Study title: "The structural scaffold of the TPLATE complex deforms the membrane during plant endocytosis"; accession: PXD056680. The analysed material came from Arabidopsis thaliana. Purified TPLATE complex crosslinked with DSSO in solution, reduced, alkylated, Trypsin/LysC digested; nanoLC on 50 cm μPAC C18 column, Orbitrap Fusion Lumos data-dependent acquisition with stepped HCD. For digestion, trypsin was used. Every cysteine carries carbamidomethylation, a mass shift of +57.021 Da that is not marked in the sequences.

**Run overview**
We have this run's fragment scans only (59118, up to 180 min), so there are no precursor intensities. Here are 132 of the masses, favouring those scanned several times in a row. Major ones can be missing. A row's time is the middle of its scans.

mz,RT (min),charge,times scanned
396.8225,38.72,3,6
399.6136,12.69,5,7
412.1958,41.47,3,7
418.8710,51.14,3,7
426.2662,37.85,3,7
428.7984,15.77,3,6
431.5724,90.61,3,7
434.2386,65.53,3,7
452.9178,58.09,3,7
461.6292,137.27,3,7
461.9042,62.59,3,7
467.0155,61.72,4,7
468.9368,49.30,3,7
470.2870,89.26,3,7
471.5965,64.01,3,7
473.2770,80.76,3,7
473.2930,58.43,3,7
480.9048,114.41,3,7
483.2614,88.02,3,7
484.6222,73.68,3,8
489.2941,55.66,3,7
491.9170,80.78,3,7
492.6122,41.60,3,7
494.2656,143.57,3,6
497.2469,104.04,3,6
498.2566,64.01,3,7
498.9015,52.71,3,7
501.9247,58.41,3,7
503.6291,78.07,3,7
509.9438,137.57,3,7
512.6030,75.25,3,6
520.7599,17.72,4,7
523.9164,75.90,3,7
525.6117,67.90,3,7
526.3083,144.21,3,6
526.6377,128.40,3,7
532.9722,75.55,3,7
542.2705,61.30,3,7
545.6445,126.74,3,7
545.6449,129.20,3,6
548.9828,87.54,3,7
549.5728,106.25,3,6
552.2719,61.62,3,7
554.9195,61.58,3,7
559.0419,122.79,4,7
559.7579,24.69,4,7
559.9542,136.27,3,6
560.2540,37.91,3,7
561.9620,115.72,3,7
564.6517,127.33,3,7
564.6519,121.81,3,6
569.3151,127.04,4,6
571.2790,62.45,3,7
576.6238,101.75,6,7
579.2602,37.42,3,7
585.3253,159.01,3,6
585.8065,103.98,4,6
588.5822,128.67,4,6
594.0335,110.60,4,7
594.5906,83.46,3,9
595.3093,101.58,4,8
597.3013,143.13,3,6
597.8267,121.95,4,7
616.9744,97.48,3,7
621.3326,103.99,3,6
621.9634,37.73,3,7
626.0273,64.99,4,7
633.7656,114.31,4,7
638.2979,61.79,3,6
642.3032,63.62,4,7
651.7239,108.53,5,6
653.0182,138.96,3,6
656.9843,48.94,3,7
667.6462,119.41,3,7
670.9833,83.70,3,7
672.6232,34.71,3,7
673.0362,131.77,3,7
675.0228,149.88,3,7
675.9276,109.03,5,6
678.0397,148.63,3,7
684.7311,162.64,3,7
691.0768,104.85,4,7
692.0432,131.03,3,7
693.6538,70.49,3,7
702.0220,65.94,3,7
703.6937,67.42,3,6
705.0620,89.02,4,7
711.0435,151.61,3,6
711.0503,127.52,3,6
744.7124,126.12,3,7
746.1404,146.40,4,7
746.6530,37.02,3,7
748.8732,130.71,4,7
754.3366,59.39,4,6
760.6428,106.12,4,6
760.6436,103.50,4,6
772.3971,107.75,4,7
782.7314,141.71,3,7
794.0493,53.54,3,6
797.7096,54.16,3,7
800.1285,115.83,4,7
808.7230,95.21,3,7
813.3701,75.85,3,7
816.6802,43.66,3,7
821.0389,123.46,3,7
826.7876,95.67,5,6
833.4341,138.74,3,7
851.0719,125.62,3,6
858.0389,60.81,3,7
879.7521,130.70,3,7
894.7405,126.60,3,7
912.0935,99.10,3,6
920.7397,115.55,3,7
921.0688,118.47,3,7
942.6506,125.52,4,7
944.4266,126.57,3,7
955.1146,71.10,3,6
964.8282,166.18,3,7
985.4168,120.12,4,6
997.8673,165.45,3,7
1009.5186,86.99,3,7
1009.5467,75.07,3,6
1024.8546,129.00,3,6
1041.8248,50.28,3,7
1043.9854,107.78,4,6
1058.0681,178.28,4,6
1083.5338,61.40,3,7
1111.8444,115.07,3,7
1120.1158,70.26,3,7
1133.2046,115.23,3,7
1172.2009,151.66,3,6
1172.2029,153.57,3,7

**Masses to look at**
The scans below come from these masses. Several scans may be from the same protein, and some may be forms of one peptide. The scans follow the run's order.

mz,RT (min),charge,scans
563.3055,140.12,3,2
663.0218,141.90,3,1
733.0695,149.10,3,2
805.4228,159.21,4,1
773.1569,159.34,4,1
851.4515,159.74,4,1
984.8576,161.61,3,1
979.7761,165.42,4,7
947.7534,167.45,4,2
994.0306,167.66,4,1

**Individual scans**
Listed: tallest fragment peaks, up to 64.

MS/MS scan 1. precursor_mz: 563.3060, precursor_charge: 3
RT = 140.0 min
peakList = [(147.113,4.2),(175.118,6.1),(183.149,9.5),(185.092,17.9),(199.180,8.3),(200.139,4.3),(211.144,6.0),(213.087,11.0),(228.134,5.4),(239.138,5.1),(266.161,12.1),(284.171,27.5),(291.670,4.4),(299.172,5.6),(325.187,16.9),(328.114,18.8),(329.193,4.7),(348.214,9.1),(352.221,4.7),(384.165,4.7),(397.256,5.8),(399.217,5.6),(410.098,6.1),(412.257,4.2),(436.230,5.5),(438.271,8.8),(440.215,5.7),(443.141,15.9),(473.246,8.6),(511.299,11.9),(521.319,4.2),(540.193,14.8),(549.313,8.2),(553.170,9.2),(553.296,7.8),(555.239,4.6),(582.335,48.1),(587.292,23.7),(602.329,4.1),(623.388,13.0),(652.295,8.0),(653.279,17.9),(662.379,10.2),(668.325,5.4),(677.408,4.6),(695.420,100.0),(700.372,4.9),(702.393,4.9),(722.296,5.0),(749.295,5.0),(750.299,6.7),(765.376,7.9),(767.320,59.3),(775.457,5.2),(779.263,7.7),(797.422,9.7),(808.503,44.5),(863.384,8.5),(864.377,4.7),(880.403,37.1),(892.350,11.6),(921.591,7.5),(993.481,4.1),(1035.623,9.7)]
Candidates, best first:
1. DPDDPLNIIIANIHK: likely
2. PDDDPLNIIIANIHK: unlikely
Peak assignments, taking the likeliest candidate: 147.113 (y1) | 284.171 (y2) | 397.256 (y3) | 511.299 (y4) | 582.335 (y5) | 291.670 (y5++) | 695.420 (y6) | 348.214 (y6++) | 808.503 (y7) | 921.591 (y8) | 1035.623 (y9) | 623.388 (y11++) | 213.087 (b2) | 328.114 (b3) | 443.141 (b4) | 540.193 (b5) | 653.279 (b6) | 767.320 (b7) | 880.403 (b8) | 993.481 (b9) | 266.161 (y2-H2O) | 750.299 (b7-NH3) | 863.384 (b8-NH3) | 185.092 (a2) | 183.149 (internal PL-CO) | 200.139 (internal LN-CO) | 211.144 (internal PL) | 228.134 (internal LN) | 299.172 (internal IAN) | 325.187 (internal PLN) | 412.257 (internal IIAN) | 436.230 (internal ANIH) | 438.271 (internal PLNI) | 440.215 (internal DPLN) | 652.295 (internal PDDPLN)

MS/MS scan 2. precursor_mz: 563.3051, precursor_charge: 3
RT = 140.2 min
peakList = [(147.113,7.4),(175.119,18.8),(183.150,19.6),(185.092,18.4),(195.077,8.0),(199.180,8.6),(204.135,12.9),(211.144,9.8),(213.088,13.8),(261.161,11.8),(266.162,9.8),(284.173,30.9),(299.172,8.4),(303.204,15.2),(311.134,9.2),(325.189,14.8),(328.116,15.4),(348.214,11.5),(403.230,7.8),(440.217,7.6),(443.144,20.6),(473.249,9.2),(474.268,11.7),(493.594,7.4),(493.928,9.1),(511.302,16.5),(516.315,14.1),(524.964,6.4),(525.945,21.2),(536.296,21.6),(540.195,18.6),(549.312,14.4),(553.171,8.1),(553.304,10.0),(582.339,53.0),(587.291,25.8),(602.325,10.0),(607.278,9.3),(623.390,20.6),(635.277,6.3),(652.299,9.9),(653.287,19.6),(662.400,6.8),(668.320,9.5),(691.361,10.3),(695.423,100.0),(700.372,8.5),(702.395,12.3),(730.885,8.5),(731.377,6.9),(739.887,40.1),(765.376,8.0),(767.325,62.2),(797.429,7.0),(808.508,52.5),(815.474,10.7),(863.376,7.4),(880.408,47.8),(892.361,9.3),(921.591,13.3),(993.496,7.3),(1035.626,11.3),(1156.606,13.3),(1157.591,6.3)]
Candidates, best first:
1. DPDDPLNIIIANIHK: likely
2. PDDDPLNIIIANIHK: unlikely
Peak assignments, taking the likeliest candidate: 147.113 (y1) | 284.173 (y2) | 511.302 (y4) | 582.339 (y5) | 695.423 (y6) | 348.214 (y6++) | 808.508 (y7) | 921.591 (y8) | 1035.626 (y9) | 623.390 (y11++) | 524.964 (y14+++) | 213.088 (b2) | 328.116 (b3) | 443.144 (b4) | 540.195 (b5) | 653.287 (b6) | 767.325 (b7) | 880.408 (b8) | 993.496 (b9) | 266.162 (y2-H2O) | 195.077 (b2-H2O) | 863.376 (b8-NH3) | 185.092 (a2) | 183.150 (internal PL-CO) | 211.144 (internal PL) | 299.172 (internal IAN) | 325.189 (internal PLN) | 440.217 (internal DPLN) | 652.299 (internal PDDPLN)

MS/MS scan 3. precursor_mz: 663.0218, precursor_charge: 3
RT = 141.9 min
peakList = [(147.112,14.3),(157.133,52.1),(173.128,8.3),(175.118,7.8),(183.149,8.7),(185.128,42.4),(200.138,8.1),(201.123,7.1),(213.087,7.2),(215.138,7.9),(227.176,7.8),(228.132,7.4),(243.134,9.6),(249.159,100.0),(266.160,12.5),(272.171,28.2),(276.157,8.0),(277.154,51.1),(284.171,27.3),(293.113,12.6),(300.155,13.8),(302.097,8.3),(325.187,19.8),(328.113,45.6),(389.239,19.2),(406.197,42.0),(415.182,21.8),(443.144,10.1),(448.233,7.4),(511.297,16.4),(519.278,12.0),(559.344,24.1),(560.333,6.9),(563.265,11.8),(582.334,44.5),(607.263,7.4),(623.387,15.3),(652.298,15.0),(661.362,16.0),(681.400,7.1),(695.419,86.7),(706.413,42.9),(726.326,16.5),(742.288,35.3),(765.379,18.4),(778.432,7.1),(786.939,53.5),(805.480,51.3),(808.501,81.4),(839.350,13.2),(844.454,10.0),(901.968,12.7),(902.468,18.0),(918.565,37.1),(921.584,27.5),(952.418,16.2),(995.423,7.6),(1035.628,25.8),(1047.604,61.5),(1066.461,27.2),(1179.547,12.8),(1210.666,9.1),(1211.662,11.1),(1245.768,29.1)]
Candidates, best first:
1. LADDPDDPLNIIIANIHK: confident
Peak assignments: 147.112 (y1) | 284.171 (y2) | 511.297 (y4) | 582.334 (y5) | 695.419 (y6) | 808.501 (y7) | 921.584 (y8) | 1035.628 (y9) | 1245.768 (y11) | 623.387 (y11++) | 786.939 (y14++) | 844.454 (y15++) | 901.968 (y16++) | 185.128 (b2) | 300.155 (b3) | 415.182 (b4) | 742.288 (b7) | 952.418 (b9) | 1066.461 (b10) | 1179.547 (b11) | 266.160 (y2-H2O) | 778.432 (y14-NH3++) | 157.133 (a2) | 200.138 (internal LN-CO) | 213.087 (internal DP) | 227.176 (internal II) | 228.132 (internal LN) | 302.097 (internal ADD) | 325.187 (internal PLN) | 328.113 (internal DDP) | 902.468 (y16++ iso1)

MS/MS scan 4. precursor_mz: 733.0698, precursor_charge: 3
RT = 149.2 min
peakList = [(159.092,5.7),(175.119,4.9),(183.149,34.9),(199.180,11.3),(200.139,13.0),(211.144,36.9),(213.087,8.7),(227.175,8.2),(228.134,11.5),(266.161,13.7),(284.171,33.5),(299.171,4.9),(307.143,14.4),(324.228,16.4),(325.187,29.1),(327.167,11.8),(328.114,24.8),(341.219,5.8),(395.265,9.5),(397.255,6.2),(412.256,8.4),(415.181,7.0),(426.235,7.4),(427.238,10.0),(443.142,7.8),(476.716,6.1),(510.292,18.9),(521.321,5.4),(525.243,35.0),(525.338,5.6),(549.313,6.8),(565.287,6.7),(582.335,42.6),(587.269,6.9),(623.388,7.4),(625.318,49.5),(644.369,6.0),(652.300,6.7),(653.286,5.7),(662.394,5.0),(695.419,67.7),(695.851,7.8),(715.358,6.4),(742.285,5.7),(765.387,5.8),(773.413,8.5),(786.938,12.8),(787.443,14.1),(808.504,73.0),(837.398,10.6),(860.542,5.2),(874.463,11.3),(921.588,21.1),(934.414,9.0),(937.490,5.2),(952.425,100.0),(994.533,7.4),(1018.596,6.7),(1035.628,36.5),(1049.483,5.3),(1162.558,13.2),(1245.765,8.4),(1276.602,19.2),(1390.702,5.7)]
Compared with scan 3, this peptide measures about 210.14 Da heavier. Recurring here: that scan's y5, y6, y7, y8, y9, y11, y11++ and y14++. Shifted by that mass: scan 3's b2 to 395.265 (b4 here), b3 to 510.292 (b5 here), b4 to 625.318 (b6 here), b7 to 952.425 (b9 here), b9 to 1162.558 (b11 here).
Candidates, best first:
1. PLLADDPDDPLNIIIANIHK: confident
Peak assignments: 284.171 (y2) | 397.255 (y3) | 582.335 (y5) | 695.419 (y6) | 808.504 (y7) | 921.588 (y8) | 1035.628 (y9) | 1245.765 (y11) | 623.388 (y11++) | 786.938 (y14++) | 937.490 (y17++) | 211.144 (b2) | 324.228 (b3) | 395.265 (b4) | 510.292 (b5) | 625.318 (b6) | 837.398 (b8) | 952.425 (b9) | 1049.483 (b10) | 1162.558 (b11) | 1276.602 (b12) | 266.161 (y2-H2O) | 1018.596 (y9-NH3) | 934.414 (b9-H2O) | 183.149 (a2) | 199.180 (internal LL-CO) | 200.139 (internal LN-CO) | 213.087 (internal DP) | 227.175 (internal LL) | 228.134 (internal LN) | 299.171 (internal IAN) | 325.187 (internal PLN) | 328.114 (internal DDP) | 341.219 (internal LNI) | 412.256 (internal IIAN) | 415.181 (internal LADD) | 443.142 (internal DDPD) | 787.443 (y14++ iso1)

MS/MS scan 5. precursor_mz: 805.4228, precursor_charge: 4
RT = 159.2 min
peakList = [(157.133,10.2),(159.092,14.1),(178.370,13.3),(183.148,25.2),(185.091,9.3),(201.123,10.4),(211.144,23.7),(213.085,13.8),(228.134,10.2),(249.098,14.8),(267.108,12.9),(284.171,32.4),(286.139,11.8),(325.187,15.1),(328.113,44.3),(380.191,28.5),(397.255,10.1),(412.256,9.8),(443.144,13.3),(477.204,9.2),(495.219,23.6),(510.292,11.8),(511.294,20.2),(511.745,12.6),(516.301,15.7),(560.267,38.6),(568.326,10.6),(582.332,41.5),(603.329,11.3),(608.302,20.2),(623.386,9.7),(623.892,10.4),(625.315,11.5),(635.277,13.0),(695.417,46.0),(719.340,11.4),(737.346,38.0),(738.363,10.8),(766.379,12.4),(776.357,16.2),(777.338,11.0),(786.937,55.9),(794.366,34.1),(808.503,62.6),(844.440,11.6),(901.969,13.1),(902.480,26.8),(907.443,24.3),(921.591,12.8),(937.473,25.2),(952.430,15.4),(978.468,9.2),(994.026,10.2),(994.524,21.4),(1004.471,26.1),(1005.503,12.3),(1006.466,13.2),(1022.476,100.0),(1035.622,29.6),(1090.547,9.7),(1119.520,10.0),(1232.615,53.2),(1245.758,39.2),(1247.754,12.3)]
Against scan 4, the neutral mass is about 1021.47 Da heavier. The peaks in common include that scan's y6, y7, y8, y9, y11, y11++, y14++ and y17++. Shifted by that mass: that scan's b2 to 1232.615 (b11 here).
Candidates, best first:
1. EHIDLEGLDPLLADDPDDPLNIIIANIHK: confident
Peak assignments: 284.171 (y2) | 397.255 (y3) | 511.294 (y4) | 582.332 (y5) | 695.417 (y6) | 808.503 (y7) | 921.591 (y8) | 1035.622 (y9) | 1245.758 (y11) | 623.386 (y11++) | 786.937 (y14++) | 844.440 (y15++) | 901.969 (y16++) | 937.473 (y17++) | 625.315 (y17+++) | 994.026 (y18++) | 267.108 (b2) | 380.191 (b3) | 495.219 (b4) | 608.302 (b5) | 737.346 (b6) | 794.366 (b7) | 907.443 (b8) | 1022.476 (b9) | 511.745 (b9++) | 1119.520 (b10) | 560.267 (b10++) | 1232.615 (b11) | 766.379 (b14++) | 249.098 (b2-H2O) | 477.204 (b4-H2O) | 719.340 (b6-H2O) | 776.357 (b7-H2O) | 1004.471 (b9-H2O) | 183.148 (internal PL-CO) | 185.091 (internal DP-CO) | 211.144 (internal PL) | 213.085 (internal DP) | 228.134 (internal LN) | 286.139 (internal GLD) | 325.187 (internal PLN) | 328.113 (internal DDP) | 412.256 (internal IIAN) | 510.292 (internal PLLAD) | 623.892 (y11++ iso1) | 994.524 (y18++ iso1)

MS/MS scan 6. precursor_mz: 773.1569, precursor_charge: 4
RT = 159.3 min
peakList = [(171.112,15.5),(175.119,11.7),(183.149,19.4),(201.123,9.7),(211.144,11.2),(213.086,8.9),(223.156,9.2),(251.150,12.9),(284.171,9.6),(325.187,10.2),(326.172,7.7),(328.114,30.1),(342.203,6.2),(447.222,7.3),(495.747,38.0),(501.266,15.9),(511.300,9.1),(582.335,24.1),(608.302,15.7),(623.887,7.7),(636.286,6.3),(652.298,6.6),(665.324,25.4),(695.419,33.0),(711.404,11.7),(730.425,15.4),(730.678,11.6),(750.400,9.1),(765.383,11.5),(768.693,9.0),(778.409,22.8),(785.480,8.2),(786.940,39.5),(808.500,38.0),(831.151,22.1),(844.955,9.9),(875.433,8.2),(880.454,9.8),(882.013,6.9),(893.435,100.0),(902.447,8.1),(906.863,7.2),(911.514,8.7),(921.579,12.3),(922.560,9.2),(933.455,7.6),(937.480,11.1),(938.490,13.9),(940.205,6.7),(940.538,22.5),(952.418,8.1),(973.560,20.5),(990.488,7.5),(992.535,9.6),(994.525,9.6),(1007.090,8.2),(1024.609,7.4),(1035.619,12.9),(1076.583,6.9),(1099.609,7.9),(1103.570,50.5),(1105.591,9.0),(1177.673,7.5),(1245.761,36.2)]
Relative to scan 5, this peptide measures about 129.06 Da lighter. Shared peaks include that scan's y4, y5, y6, y7, y8, y11, y14++ and y17++. Shifted by that mass, divided by the ion's charge: that scan's b9++ to 447.222 (b8++ here), b10++ to 495.747 (b9++ here), b11 to 1103.570 (b10 here).
Candidates, best first:
1. HIDLEGLDPLLADDPDDPLNIIIANIHK: confident
Peak assignments: 284.171 (y2) | 511.300 (y4) | 582.335 (y5) | 695.419 (y6) | 808.500 (y7) | 921.579 (y8) | 1245.761 (y11) | 786.940 (y14++) | 937.480 (y17++) | 251.150 (b2) | 608.302 (b5) | 665.324 (b6) | 778.409 (b7) | 893.435 (b8) | 447.222 (b8++) | 990.488 (b9) | 495.747 (b9++) | 1103.570 (b10) | 223.156 (a2) | 171.112 (internal GL) | 183.149 (internal PL-CO) | 211.144 (internal PL) | 213.086 (internal DP) | 325.187 (internal PLN) | 326.172 (internal LDP) | 328.114 (internal DDP) | 342.203 (internal IDL)

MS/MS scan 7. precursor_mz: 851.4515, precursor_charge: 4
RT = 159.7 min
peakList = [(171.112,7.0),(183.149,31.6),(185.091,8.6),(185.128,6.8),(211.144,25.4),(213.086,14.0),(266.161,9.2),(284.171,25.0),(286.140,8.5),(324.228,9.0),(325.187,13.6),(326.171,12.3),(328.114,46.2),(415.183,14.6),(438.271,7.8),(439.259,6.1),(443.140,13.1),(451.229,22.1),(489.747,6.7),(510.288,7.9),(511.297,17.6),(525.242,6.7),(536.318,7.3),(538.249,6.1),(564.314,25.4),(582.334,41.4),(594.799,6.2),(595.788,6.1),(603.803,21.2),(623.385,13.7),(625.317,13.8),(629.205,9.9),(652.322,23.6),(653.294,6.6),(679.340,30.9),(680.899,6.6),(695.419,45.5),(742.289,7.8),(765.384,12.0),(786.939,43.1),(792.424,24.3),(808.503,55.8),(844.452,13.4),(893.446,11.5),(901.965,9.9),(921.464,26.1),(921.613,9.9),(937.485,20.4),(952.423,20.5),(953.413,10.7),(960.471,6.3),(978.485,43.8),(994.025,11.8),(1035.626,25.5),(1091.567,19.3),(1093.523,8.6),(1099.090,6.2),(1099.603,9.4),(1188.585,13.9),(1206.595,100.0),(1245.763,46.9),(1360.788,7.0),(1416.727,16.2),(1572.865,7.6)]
Against scan 5, this peptide measures about 184.11 Da heavier. Recurring here: scan 5's y9, y11, y11++, y14++, y15++, y16++, y17++ and y18++. Shifted by that mass: scan 5's b2 to 451.229 (b4 here), b3 to 564.314 (b5 here), b4 to 679.340 (b6 here), b5 to 792.424 (b7 here), b6 to 921.464 (b8 here).
Candidates, best first:
1. IAEHIDLEGLDPLLADDPDDPLNIIIANIHK: confident
Peak assignments: 284.171 (y2) | 511.297 (y4) | 582.334 (y5) | 695.419 (y6) | 808.503 (y7) | 1035.626 (y9) | 1245.763 (y11) | 623.385 (y11++) | 1360.788 (y12) | 680.899 (y12++) | 1572.865 (y14) | 786.939 (y14++) | 844.452 (y15++) | 901.965 (y16++) | 937.485 (y17++) | 994.025 (y18++) | 1099.090 (y20++) | 185.128 (b2) | 451.229 (b4) | 564.314 (b5) | 679.340 (b6) | 792.424 (b7) | 921.464 (b8) | 978.485 (b9) | 489.747 (b9++) | 1091.567 (b10) | 1206.595 (b11) | 603.803 (b11++) | 652.322 (b12++) | 1416.727 (b13) | 266.161 (y2-H2O) | 893.446 (y16-NH3++) | 960.471 (b9-H2O) | 1188.585 (b11-H2O) | 594.799 (b11-H2O++) | 536.318 (a5) | 171.112 (internal GL) | 183.149 (internal PL-CO) | 185.091 (internal DP-CO) | 211.144 (internal PL) | 213.086 (internal DP) | 286.140 (internal GLD) | 324.228 (internal PLL) | 325.187 (internal PLN) | 326.171 (internal LDP) | 328.114 (internal DDP) | 415.183 (internal DLEG) | 438.271 (internal PLNI) | 443.140 (internal DDPD) | 510.288 (internal PLLAD) | 538.249 (internal PDDPL) | 625.317 (internal PLLADD)

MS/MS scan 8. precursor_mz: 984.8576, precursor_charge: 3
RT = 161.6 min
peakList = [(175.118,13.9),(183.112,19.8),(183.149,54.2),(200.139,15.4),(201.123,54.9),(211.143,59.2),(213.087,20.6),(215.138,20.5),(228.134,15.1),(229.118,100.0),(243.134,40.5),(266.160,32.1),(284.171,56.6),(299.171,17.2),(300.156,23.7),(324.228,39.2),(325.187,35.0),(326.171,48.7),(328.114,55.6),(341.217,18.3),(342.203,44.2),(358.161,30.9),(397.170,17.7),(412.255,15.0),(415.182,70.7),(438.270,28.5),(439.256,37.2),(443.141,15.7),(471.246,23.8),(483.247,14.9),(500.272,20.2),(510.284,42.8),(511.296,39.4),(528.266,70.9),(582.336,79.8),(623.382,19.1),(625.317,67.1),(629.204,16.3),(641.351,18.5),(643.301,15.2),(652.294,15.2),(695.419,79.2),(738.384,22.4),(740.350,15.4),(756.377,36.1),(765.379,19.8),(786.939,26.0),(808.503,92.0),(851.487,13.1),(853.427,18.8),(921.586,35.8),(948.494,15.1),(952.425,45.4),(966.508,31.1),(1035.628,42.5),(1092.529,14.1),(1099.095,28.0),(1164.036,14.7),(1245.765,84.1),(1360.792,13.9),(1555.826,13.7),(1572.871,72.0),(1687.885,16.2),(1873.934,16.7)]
Compared with scan 6, the neutral mass is about 137.05 Da lighter. Shared peaks include that scan's y2, y4, y5, y6, y7, y8, y11 and y14++. Shifted by that mass: that scan's b5 to 471.246 (b4 here), b6 to 528.266 (b5 here), b7 to 641.351 (b6 here), b8 to 756.377 (b7 here), b9 to 853.427 (b8 here).
Candidates, best first:
1. IDLEGLDPLLADDPDDPLNIIIANIHK: confident
Peak assignments: 284.171 (y2) | 511.296 (y4) | 582.336 (y5) | 695.419 (y6) | 808.503 (y7) | 921.586 (y8) | 1035.628 (y9) | 1245.765 (y11) | 623.382 (y11++) | 1360.792 (y12) | 1572.871 (y14) | 786.939 (y14++) | 1687.885 (y15) | 1099.095 (y20++) | 229.118 (b2) | 342.203 (b3) | 471.246 (b4) | 528.266 (b5) | 641.351 (b6) | 756.377 (b7) | 853.427 (b8) | 966.508 (b9) | 266.160 (y2-H2O) | 948.494 (b9-H2O) | 201.123 (a2) | 500.272 (a5) | 183.149 (internal PL-CO) | 200.139 (internal LN-CO) | 211.143 (internal PL) | 213.087 (internal DP) | 215.138 (internal LE-CO) | 228.134 (internal LN) | 243.134 (internal LE) | 299.171 (internal IAN) | 300.156 (internal LEG) | 324.228 (internal PLL) | 325.187 (internal PLN) | 326.171 (internal LDP) | 328.114 (internal DDP) | 341.217 (internal LNI) | 358.161 (internal DLE) | 412.255 (internal IIAN) | 415.182 (internal DLEG) | 438.270 (internal PLNI) | 439.256 (internal LDPL) | 443.141 (internal DDPD) | 625.317 (internal PLLADD) | 652.294 (internal PDDPLN)

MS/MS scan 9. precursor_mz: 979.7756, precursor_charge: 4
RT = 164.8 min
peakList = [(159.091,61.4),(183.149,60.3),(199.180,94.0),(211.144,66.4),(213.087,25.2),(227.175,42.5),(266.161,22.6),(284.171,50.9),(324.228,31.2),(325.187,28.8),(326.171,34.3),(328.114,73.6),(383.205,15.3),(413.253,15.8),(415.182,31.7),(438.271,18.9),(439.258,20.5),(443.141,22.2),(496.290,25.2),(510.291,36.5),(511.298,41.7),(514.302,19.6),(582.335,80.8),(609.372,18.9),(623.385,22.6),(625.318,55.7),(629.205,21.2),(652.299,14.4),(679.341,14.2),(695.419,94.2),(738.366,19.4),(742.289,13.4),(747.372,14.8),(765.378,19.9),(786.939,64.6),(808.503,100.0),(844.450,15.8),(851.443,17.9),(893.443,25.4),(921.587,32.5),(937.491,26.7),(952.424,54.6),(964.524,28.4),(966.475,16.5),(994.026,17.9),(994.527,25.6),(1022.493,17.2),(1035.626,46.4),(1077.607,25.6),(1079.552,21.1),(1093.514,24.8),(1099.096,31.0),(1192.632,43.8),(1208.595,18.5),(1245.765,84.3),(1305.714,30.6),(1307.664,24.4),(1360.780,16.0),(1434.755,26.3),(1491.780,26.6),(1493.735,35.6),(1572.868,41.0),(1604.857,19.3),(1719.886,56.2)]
Relative to scan 7, this peptide measures about 513.30 Da heavier. Shared peaks include that scan's y11++, y12, y14, y14++, y15++, y17++, y18++ and y20++. Shifted by that mass: scan 7's b4 to 964.524 (b8 here), b5 to 1077.607 (b9 here), b6 to 1192.632 (b10 here), b7 to 1305.714 (b11 here), b8 to 1434.755 (b12 here).
Candidates, best first:
1. LIWTIAEHIDLEGLDPLLADDPDDPLNIIIANIHK: confident
Peak assignments: 284.171 (y2) | 511.298 (y4) | 582.335 (y5) | 695.419 (y6) | 808.503 (y7) | 921.587 (y8) | 1035.626 (y9) | 1245.765 (y11) | 623.385 (y11++) | 1360.780 (y12) | 1572.868 (y14) | 786.939 (y14++) | 844.450 (y15++) | 937.491 (y17++) | 625.318 (y17+++) | 994.026 (y18++) | 1099.096 (y20++) | 227.175 (b2) | 413.253 (b3) | 514.302 (b4) | 964.524 (b8) | 1077.607 (b9) | 1192.632 (b10) | 1305.714 (b11) | 1434.755 (b12) | 1491.780 (b13) | 1604.857 (b14) | 1719.886 (b15) | 266.161 (y2-H2O) | 893.443 (y16-NH3++) | 496.290 (b4-H2O) | 609.372 (b5-H2O) | 851.443 (b15-H2O++) | 199.180 (a2) | 183.149 (internal PL-CO) | 211.144 (internal PL) | 213.087 (internal DP) | 324.228 (internal PLL) | 325.187 (internal PLN) | 326.171 (internal LDP) | 328.114 (internal DDP) | 415.182 (internal DLEG) | 438.271 (internal PLNI) | 443.141 (internal DDPD) | 510.291 (internal PLLAD) | 159.091 (immonium W) | 994.527 (y18++ iso1)

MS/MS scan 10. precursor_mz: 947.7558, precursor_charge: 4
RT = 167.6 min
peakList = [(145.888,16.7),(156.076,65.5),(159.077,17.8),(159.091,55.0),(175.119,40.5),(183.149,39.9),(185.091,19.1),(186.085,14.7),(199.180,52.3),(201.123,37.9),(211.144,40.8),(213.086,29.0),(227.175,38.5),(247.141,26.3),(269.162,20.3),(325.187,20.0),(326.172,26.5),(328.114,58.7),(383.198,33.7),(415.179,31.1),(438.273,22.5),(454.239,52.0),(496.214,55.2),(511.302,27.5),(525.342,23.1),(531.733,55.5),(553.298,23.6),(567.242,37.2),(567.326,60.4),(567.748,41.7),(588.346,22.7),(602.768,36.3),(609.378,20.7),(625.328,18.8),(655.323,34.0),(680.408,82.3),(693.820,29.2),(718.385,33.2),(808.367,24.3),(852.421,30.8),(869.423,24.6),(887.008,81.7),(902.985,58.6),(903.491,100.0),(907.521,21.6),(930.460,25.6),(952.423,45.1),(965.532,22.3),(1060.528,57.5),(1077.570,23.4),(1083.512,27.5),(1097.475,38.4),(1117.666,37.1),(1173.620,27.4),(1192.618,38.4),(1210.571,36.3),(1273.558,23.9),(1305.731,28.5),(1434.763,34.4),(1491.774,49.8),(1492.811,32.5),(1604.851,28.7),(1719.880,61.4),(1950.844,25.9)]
Relative to scan 9, the neutral mass is about 128.08 Da lighter. Shared peaks include that scan's b2, b10, b11, b12, b13, b14 and b15. Moved by the same mass: scan 9's y6 to 567.326 (y5 here), y11 to 1117.666 (y10 here).
Candidates, best first:
1. LIWTIAEHIDLEGLDPLLADDPDDPLNIIIANIH: probable
Peak assignments: 156.076 (y1) | 269.162 (y2) | 383.198 (y3) | 454.239 (y4) | 567.326 (y5) | 680.408 (y6) | 907.521 (y8) | 1117.666 (y10) | 227.175 (b2) | 1192.618 (b10) | 1305.731 (b11) | 1434.763 (b12) | 1491.774 (b13) | 1604.851 (b14) | 1719.880 (b15) | 965.532 (b17++) | 609.378 (b5-H2O) | 199.180 (a2) | 325.187 (internal PLN) | 326.172 (internal LDP) | 328.114 (internal DDP) | 415.179 (internal DLEG) | 159.091 (immonium W)

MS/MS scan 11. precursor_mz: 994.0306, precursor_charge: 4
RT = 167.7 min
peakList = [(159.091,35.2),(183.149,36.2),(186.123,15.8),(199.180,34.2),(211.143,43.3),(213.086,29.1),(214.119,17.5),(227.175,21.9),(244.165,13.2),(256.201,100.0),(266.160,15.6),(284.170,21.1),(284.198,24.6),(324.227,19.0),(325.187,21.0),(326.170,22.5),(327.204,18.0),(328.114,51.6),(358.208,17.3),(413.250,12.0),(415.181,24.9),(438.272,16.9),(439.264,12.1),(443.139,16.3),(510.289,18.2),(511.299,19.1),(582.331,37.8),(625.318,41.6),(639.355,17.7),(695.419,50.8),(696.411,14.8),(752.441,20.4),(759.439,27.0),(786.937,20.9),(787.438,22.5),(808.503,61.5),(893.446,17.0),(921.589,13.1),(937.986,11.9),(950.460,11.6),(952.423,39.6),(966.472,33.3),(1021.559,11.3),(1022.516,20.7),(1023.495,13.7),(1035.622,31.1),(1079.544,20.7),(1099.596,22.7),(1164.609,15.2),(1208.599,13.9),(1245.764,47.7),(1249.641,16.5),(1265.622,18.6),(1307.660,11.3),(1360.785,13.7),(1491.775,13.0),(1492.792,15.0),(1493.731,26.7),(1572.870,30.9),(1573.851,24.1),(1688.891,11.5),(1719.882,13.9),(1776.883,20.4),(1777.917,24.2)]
Candidates, best first: none found

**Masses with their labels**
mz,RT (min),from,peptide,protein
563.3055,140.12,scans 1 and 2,DPDDPLNIIIANIHK (uncertain),"TPLATE, if the peptide is right"
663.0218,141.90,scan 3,LADDPDDPLNIIIANIHK,TPLATE
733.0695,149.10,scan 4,PLLADDPDDPLNIIIANIHK,TPLATE
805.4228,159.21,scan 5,EHIDLEGLDPLLADDPDDPLNIIIANIHK,TPLATE
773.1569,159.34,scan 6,HIDLEGLDPLLADDPDDPLNIIIANIHK,TPLATE
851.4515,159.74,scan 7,IAEHIDLEGLDPLLADDPDDPLNIIIANIHK,TPLATE
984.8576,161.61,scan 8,IDLEGLDPLLADDPDDPLNIIIANIHK,TPLATE
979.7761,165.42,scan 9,LIWTIAEHIDLEGLDPLLADDPDDPLNIIIANIHK,TPLATE
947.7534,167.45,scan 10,LIWTIAEHIDLEGLDPLLADDPDDPLNIIIANIH,TPLATE
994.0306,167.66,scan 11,unknown,-

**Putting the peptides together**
- Scans 3, 4, 5, 6, 7, 8, 9 and 10: 8 peptides of Protein TPLATE (TPLATE, F4J8D3). These scans cover residues 587-621 of its 1176 residues. Scans 1 and 2 may belong here too.